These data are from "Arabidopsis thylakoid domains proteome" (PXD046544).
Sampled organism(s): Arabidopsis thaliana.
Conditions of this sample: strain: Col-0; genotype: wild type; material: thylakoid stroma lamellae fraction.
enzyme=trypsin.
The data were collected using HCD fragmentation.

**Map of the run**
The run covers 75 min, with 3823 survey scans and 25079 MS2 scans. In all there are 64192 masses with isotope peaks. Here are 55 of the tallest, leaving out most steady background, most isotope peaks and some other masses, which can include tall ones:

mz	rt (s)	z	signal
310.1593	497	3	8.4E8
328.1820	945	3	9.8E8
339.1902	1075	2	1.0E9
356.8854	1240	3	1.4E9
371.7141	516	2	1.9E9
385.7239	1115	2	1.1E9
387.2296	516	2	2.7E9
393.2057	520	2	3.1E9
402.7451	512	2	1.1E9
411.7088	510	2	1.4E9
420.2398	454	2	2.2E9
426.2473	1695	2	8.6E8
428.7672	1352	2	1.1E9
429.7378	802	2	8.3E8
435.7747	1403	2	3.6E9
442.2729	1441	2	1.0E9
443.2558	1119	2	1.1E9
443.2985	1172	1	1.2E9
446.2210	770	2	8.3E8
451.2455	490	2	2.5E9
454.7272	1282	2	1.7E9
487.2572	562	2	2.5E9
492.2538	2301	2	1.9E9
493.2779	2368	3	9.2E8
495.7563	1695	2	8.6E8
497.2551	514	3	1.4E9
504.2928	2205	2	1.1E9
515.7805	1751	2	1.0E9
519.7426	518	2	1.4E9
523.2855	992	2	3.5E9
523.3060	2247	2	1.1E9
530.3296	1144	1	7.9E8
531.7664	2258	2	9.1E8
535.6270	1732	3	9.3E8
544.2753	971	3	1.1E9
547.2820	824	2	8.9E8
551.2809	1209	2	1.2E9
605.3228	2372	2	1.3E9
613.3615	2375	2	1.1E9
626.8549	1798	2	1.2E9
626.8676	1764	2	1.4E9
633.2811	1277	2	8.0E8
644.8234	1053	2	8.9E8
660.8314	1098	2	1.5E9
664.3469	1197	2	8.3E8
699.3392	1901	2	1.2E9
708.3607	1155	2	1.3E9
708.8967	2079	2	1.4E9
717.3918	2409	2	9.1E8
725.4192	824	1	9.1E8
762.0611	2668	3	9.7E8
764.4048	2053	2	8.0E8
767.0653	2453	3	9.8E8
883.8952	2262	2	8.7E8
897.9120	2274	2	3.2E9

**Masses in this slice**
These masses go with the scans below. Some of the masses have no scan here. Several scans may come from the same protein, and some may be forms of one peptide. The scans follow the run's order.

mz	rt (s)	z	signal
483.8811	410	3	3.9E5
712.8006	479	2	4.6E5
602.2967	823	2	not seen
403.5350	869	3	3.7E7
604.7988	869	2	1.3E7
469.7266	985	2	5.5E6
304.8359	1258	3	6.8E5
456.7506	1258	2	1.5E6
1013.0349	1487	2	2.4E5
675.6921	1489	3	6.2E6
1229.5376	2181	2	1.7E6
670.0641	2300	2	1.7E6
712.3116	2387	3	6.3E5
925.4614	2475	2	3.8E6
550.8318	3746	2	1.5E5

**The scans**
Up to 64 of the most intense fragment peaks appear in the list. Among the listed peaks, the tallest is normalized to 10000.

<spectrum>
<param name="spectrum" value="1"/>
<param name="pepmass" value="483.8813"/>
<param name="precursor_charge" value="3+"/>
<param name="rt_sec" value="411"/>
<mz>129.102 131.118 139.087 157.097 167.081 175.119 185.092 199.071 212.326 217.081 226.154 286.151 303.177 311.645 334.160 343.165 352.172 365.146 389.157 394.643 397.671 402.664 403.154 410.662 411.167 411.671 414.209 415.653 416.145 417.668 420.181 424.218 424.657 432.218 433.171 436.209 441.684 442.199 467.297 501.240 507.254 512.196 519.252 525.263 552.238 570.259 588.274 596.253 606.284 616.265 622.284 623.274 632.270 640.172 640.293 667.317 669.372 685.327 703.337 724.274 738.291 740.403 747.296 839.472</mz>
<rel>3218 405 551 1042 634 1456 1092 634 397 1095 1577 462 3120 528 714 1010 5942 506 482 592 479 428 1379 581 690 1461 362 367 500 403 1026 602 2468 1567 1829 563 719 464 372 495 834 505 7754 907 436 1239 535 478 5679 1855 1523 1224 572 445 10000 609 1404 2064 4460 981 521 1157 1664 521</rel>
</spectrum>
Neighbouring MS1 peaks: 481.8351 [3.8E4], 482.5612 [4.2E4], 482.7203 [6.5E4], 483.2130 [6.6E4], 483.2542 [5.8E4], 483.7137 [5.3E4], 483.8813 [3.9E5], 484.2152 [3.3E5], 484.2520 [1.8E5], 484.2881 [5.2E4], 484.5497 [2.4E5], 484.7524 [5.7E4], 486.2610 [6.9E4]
Peak labels: 175.12 y1, 303.18 y2, 432.22 y3, 519.25 y4, 606.28 y5, 703.34 y6, 352.17 y6^2, 632.27 b5, 747.30 b6, 286.15 y2-NH3, 414.21 y3-H2O, 501.24 y4-H2O, 588.27 y5-H2O, 685.33 y6-H2O, 343.17 y6-H2O^2, 365.15 b6-H2O^2, 157.10 internal PS-CO, 167.08 internal PS-H2O, 185.09 internal PS, 199.07 internal TD-H2O, 217.08 internal TD
Best match: KP[+15.9949]C[+57.0215]ETDPSSEQR (leaning)

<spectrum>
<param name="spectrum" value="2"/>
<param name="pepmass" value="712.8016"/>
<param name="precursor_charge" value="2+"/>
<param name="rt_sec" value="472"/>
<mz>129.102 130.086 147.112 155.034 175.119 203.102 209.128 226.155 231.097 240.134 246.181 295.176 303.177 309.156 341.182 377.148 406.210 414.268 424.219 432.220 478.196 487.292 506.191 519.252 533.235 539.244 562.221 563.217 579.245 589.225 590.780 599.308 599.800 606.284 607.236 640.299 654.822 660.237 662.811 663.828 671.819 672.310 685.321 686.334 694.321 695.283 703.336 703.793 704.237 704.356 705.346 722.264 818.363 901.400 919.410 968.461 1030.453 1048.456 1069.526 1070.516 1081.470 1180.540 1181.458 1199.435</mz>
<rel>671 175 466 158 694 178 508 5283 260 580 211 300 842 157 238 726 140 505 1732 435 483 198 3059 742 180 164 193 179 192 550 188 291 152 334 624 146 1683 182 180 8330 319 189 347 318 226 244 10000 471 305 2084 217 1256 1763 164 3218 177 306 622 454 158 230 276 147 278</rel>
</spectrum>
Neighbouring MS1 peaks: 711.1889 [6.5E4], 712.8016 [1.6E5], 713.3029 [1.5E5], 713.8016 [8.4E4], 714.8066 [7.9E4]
Peak labels: 175.12 y1, 303.18 y2, 432.22 y3, 519.25 y4, 606.28 y5, 703.34 y6, 818.36 y7, 919.41 y8, 1048.46 y9, 226.16 b2, 377.15 b3, 506.19 b4, 607.24 b5, 722.26 b6, 685.32 y6-H2O, 901.40 y8-H2O, 209.13 b2-NH3, 589.23 b5-H2O, 478.20 a4, 579.25 a5, 703.79 precursor-H2O^2, 203.10 internal ET-CO, 231.10 internal ET
Best match: KPC[+47.9847]ETDPSSEQR (fairly confident)

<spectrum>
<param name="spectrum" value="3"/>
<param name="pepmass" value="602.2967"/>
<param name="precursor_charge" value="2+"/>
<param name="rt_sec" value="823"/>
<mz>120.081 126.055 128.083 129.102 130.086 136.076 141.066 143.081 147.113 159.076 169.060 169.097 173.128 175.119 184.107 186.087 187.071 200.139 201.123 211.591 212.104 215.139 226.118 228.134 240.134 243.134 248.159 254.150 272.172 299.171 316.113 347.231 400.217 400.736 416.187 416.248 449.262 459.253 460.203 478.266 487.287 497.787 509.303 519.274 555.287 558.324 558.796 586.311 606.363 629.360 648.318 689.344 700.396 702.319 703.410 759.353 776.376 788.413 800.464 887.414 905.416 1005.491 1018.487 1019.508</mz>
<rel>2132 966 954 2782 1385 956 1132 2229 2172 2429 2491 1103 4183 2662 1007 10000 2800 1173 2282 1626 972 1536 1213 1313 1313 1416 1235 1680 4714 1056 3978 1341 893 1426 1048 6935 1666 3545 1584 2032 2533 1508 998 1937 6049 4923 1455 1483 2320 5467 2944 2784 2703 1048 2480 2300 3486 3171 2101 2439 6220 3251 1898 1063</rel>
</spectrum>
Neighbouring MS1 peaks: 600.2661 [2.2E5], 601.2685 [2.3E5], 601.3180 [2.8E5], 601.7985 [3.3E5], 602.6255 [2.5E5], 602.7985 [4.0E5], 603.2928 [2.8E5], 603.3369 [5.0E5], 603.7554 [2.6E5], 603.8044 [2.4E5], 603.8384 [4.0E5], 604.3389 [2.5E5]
Peak labels: 147.11 y1, 347.23 y3, 519.27 y5, 648.32 y6, 776.38 y7, 905.42 y8, 1018.49 y9, 186.09 b2, 299.17 b3, 129.10 y1-H2O, 130.09 y1-NH3, 759.35 y7-NH3, 887.41 y8-H2O, 169.06 b2-NH3
Best match: ANIEQEGN[+0.9840]TVK (confident)

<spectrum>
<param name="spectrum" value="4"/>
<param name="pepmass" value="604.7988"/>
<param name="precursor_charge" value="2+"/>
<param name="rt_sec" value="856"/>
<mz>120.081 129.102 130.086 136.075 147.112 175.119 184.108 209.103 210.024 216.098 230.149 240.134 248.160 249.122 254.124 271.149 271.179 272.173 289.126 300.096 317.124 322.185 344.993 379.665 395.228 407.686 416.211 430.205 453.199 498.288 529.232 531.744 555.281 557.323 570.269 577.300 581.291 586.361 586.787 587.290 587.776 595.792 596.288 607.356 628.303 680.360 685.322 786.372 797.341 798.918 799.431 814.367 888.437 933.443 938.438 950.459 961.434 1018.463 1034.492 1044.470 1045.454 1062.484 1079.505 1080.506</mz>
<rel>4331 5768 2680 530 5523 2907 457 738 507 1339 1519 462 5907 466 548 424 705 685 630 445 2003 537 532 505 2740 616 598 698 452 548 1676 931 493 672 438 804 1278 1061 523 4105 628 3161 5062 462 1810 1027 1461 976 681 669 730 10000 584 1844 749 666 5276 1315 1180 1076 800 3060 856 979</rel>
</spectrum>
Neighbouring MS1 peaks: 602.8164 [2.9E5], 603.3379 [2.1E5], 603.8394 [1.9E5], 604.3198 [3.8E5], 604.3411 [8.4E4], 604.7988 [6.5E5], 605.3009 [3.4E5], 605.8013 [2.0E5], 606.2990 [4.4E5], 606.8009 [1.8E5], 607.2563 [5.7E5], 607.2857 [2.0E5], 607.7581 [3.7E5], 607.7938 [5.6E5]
Peak labels: 147.11 y1, 248.16 y2, 395.23 y3, 581.29 y5, 680.36 y6, 938.44 y8, 271.15 b2, 529.23 b4, 628.30 b5, 685.32 b6, 814.37 b7, 407.69 b7^2, 961.43 b8, 1062.48 b9, 531.74 b9^2, 129.10 y1-H2O, 130.09 y1-NH3, 230.15 y2-H2O, 254.12 b2-NH3, 797.34 b7-NH3, 1044.47 b9-H2O, 1045.45 b9-NH3, 786.37 a7, 933.44 a8, 1034.49 a9, 595.79 precursor-H2O^2, 596.29 precursor-NH3^2, 249.12 internal FT, 120.08 imm. F
Best match: NREEVGEFTK (confident)

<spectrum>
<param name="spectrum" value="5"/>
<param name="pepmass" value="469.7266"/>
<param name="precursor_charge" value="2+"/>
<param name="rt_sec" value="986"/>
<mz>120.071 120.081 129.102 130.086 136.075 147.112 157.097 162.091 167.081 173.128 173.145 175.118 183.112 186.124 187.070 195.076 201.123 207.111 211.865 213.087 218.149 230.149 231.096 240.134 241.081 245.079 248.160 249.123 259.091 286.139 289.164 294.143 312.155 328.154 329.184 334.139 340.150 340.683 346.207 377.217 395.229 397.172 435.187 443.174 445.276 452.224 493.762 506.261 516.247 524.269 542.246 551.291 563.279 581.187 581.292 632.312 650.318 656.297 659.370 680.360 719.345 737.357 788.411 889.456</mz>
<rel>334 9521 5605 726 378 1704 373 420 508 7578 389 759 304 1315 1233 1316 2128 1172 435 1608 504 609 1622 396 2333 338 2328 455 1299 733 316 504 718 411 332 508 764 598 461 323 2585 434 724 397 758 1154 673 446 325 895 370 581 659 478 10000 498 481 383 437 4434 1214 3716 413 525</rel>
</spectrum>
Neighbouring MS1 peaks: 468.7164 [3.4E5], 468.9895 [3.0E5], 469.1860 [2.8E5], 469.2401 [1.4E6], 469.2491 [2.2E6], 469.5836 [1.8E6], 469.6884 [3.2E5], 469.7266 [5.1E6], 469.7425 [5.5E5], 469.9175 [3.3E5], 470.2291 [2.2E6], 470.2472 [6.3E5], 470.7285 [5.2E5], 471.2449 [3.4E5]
Compared with scan 4, the neutral mass is about 270.14 Da lighter. Recurring here: scan 4's y1, y2, y3, y5 and y6. Shifted by that mass: that scan's b4 to 259.09 (b2 here).
Peak labels: 147.11 y1, 248.16 y2, 395.23 y3, 524.27 y4, 581.29 y5, 680.36 y6, 340.68 y6^2, 259.09 b2, 129.10 y1-H2O, 130.09 y1-NH3, 230.15 y2-H2O, 377.22 y3-H2O, 506.26 y4-H2O, 563.28 y5-H2O, 241.08 b2-H2O, 340.15 b3-H2O, 397.17 b4-H2O, 231.10 a2, 157.10 internal VG, 187.07 internal GE, 249.12 internal FT, 286.14 internal EVG, 334.14 internal GEF, 435.19 internal GEFT, 120.08 imm. F
Best match: EEVGEFTK (confident)
Probably mixed in: FSGKPTEDVVQAK/3 at m/z 469.25, with 218.15 y2, 346.21 y3, 445.28 y4, 659.37 y6, 788.41 y7, 889.46 y8

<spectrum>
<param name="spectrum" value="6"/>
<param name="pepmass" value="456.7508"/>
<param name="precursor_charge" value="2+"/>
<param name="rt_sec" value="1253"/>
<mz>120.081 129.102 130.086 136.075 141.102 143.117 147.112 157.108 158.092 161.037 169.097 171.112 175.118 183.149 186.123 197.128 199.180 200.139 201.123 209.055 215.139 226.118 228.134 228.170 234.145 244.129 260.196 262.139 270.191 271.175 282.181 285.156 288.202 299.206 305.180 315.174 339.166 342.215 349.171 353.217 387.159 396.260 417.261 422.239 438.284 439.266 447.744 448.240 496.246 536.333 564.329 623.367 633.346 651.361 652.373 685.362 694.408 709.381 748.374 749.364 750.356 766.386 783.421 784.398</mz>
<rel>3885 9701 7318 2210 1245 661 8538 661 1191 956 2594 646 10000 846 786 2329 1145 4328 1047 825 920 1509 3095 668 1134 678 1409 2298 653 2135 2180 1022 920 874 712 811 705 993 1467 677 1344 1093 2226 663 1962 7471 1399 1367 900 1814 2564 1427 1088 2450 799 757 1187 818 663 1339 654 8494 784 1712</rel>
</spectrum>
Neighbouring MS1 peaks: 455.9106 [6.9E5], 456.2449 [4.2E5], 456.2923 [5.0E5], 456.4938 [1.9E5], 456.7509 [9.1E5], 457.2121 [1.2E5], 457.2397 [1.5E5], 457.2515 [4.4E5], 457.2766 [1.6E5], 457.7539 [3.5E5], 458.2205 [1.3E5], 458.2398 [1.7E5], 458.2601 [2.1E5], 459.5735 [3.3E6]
Peak labels: 147.11 y1, 262.14 y2, 349.17 y3, 496.25 y4, 270.19 b2, 417.26 b3, 564.33 b4, 651.36 b5, 766.39 b6, 129.10 y1-H2O, 130.09 y1-NH3, 244.13 y2-H2O, 633.35 b5-H2O, 748.37 b6-H2O, 749.36 b6-NH3, 536.33 a4, 623.37 a5, 447.74 precursor-H2O^2, 448.24 precursor-NH3^2, 120.08 imm. F
Best match: RIFFSDK (confident)

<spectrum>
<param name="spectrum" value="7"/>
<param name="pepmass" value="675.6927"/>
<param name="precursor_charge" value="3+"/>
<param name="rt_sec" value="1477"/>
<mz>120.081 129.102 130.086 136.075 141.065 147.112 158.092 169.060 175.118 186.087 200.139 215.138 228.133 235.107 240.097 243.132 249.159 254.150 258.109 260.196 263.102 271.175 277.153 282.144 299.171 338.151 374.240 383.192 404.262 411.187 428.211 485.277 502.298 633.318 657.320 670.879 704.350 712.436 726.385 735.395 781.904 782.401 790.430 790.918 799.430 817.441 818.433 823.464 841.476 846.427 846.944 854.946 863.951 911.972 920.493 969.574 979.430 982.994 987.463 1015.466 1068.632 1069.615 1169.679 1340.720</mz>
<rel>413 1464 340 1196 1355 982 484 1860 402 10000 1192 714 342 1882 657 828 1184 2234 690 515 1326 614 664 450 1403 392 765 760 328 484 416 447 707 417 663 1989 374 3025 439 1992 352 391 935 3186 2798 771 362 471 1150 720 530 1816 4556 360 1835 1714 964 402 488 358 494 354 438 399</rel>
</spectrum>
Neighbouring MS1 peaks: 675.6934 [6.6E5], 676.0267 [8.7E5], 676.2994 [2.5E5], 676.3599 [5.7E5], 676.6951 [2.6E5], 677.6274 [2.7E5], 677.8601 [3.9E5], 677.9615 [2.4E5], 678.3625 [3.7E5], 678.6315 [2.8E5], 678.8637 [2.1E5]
Against scan 3, this peptide measures about 821.48 Da heavier. The peaks in common include that scan's b2, b3 and y1.
Peak labels: 147.11 y1, 260.20 y2, 374.24 y3, 502.30 y4, 712.44 y6, 841.48 y7, 969.57 y8, 1068.63 y9, 1169.68 y10, 670.88 y12^2, 735.40 y13^2, 799.43 y14^2, 863.95 y15^2, 920.49 y16^2, 186.09 b2, 299.17 b3, 428.21 b4, 657.32 b12^2, 129.10 y1-H2O, 130.09 y1-NH3, 485.28 y4-NH3, 823.46 y7-H2O, 790.43 y14-H2O^2, 790.92 y14-NH3^2, 854.95 y15-H2O^2, 911.97 y16-NH3^2, 169.06 b2-NH3, 282.14 b3-NH3, 411.19 b4-NH3, 158.09 a2, 271.18 a3, 200.14 internal NI-CO, 215.14 internal IE-CO, 228.13 internal NI, 240.10 internal EQ-H2O, 243.13 internal IE, 258.11 internal EQ
Best match: ANIEQEGNTVKEPIQNIK (confident)

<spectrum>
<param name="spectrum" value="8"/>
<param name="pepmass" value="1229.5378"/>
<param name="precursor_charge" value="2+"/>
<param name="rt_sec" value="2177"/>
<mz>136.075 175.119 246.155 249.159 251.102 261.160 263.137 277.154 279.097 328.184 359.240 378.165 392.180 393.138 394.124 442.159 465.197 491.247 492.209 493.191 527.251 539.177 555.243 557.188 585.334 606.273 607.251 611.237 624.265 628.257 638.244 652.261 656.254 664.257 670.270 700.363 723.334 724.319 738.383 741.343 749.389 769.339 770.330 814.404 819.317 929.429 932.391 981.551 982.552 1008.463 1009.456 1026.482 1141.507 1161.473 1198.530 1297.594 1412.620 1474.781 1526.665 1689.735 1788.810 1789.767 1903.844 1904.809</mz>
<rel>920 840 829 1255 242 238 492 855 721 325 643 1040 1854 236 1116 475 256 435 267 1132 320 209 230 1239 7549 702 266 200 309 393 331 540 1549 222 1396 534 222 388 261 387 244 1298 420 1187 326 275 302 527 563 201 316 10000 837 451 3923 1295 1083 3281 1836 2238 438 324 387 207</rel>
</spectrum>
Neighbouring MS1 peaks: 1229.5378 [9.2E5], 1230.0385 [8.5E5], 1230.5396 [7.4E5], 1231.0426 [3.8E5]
Peak labels: 175.12 y1, 246.16 y2, 359.24 y3, 585.33 y5, 700.36 y6, 814.40 y7, 929.43 y8, 1026.48 y9, 1141.51 y10, 1198.53 y11, 1297.59 y12, 1412.62 y13, 1526.67 y14, 1689.74 y15, 1788.81 y16, 277.15 b2, 392.18 b3, 555.24 b4, 670.27 b5, 769.34 b6, 1161.47 b9, 1008.46 y9-H2O, 1009.46 y9-NH3, 652.26 b5-H2O, 249.16 a2, 527.25 a4, 741.34 a6, 251.10 internal YD-CO, 263.14 internal VY, 279.10 internal YD, 378.17 internal YDV, 393.14 internal YND, 394.12 internal DYD, 442.16 internal YDY, 492.21 internal DVYN, 493.19 internal DYDV, 557.19 internal YDYD, 136.08 imm. Y
Best match: IYDYDVYNDVGDPDNDPELAR (confident)

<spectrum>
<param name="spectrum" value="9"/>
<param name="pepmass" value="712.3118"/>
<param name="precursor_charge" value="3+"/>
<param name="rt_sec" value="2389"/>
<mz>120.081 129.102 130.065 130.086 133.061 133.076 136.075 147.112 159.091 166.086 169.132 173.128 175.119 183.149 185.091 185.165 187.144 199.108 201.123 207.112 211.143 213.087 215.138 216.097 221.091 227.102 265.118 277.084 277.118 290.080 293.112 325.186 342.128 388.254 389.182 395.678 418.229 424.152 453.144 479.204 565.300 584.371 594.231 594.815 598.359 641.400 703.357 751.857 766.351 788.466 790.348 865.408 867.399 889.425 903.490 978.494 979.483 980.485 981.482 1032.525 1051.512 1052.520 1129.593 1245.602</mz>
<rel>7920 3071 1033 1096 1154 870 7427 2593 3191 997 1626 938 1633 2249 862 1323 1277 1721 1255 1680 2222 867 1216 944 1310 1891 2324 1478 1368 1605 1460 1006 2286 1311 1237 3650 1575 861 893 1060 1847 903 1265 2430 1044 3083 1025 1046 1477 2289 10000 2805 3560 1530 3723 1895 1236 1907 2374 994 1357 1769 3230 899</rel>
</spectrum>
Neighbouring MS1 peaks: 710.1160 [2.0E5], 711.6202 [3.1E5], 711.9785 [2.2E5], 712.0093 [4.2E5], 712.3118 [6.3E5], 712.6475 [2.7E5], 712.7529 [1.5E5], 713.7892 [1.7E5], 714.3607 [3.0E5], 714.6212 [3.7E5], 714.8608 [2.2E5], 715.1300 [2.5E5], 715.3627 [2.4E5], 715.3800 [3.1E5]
Peak labels: 147.11 y1, 388.25 y4, 584.37 y6, 641.40 y7, 788.47 y8, 903.49 y9, 1032.53 y10, 1129.59 y11, 565.30 y11^2, 293.11 b2, 453.14 b3, 129.10 y1-H2O, 130.09 y1-NH3, 265.12 a2, 325.19 internal PVGA, 342.13 internal PED, 424.15 internal FEM[+15.9949], 120.08 imm. F, 136.08 imm. Y
Best match: YEC[+57.0215]EFEM[+15.9949]PEDFGPVGAIK at M+1 (confident)

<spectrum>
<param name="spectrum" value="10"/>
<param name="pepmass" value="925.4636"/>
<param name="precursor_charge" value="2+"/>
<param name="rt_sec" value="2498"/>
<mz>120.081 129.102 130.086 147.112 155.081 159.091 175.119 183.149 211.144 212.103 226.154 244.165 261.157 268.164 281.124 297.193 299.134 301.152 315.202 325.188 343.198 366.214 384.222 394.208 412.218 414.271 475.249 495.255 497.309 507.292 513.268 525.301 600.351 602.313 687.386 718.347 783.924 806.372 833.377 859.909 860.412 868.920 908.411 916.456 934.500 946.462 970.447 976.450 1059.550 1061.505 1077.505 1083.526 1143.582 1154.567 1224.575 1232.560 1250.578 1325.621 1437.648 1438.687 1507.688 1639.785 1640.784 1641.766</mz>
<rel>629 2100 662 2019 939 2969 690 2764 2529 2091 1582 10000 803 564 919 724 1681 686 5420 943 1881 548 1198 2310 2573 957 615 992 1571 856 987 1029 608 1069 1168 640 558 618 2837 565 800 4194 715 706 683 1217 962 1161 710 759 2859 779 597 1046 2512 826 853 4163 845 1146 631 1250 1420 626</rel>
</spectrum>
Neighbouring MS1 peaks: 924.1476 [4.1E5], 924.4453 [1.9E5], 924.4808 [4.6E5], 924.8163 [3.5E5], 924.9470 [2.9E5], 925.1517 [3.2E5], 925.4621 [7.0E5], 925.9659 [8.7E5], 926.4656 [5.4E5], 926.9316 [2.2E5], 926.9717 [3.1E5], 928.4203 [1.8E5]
Peak labels: 147.11 y1, 244.17 y2, 315.20 y3, 414.27 y4, 600.35 y5, 687.39 y6, 976.45 y8, 1077.51 y9, 1224.58 y10, 1325.62 y11, 1438.69 y12, 1639.79 y15, 868.92 y16^2, 211.14 b2, 268.16 b3, 325.19 b4, 412.22 b5, 525.30 b6, 1250.58 b12, 129.10 y1-H2O, 130.09 y1-NH3, 226.15 y2-H2O, 297.19 y3-H2O, 859.91 y16-H2O^2, 860.41 y16-NH3^2, 394.21 b5-H2O, 507.29 b6-H2O, 1232.56 b12-H2O, 183.15 a2, 384.22 a5, 497.31 a6, 916.46 precursor-H2O^2, 155.08 internal PG, 212.10 internal PGG, 299.13 internal PGGS, 513.27 internal PGGSIT, 120.08 imm. F, 159.09 imm. W, 1640.78 y15 iso1
Best match: LPGGSITFTC[+57.0215]ESWVAPK (tentative); else LPGGSLTFTC[+57.0215]ESWVAPK (tentative)
These differ only by I and L, which have the same mass.

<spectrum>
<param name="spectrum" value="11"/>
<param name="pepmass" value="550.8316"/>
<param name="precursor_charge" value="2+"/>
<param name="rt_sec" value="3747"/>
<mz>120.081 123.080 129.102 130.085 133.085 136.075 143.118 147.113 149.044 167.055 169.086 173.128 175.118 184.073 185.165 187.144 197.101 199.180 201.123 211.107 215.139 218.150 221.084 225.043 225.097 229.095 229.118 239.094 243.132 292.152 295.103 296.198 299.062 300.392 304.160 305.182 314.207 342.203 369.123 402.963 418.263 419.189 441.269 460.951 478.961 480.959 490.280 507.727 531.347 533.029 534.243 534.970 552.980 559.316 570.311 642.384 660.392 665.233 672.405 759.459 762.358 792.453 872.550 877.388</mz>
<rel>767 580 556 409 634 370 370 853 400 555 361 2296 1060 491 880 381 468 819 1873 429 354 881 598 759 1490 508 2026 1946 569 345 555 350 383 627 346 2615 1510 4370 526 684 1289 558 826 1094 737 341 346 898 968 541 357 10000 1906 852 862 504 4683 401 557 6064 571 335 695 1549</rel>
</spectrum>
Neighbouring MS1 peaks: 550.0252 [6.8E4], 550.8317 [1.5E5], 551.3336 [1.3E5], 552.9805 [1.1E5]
Peak labels: 147.11 y1, 218.15 y2, 305.18 y3, 418.26 y4, 531.35 y5, 660.39 y6, 759.46 y7, 872.55 y8, 229.12 b2, 342.20 b3, 441.27 b4, 570.31 b5, 129.10 y1-H2O, 130.09 y1-NH3, 642.38 y6-H2O, 211.11 b2-H2O, 201.12 a2, 314.21 a3, 215.14 internal EL-CO, 243.13 internal EL
Best match: [+27.9949]-SLLVELISAK (leaning); else S[+27.9949]LLVELISAK (doubtful)
The fragments leave the site open.

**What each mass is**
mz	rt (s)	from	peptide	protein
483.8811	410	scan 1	KP[+15.9949]C[+57.0215]ETDPSSEQR (uncertain)	LOX2, if the peptide is right
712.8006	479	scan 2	KPC[+47.9847]ETDPSSEQR	LOX2
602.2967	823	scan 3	ANIEQEGN[+0.9840]TVK	LOX2
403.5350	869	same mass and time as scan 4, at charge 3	NREEVGEFTK	LOX2
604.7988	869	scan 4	NREEVGEFTK	LOX2
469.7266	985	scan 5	EEVGEFTK	LOX2
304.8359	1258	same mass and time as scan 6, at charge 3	RIFFSDK	LOX2
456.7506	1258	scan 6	RIFFSDK	LOX2
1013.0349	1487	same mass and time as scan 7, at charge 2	ANIEQEGNTVKEPIQNIK	LOX2
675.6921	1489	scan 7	ANIEQEGNTVKEPIQNIK	LOX2
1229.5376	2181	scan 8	IYDYDVYNDVGDPDNDPELAR	LOX2
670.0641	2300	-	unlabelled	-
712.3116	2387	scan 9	YEC[+57.0215]EFEM[+15.9949]PEDFGPVGAIK at M+1	LOX2
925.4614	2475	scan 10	LPGGSITFTC[+57.0215]ESWVAPK (I or L uncertain)	LOX2
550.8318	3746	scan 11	[+27.9949]-SLLVELISAK (site uncertain)	LOX2

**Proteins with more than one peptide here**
- Scans 2, 3, 4, 5, 6, 7, 8, 9, 10 and 11: 10 peptides of Lipoxygenase 2, chloroplastic (LOX2, P38418). These scans cover residues 57-74, 105-114, 137-154, 172-188, 195-201, 227-236, 240-260 and 279-290 of its 896 residues. Scan 1 may belong here too.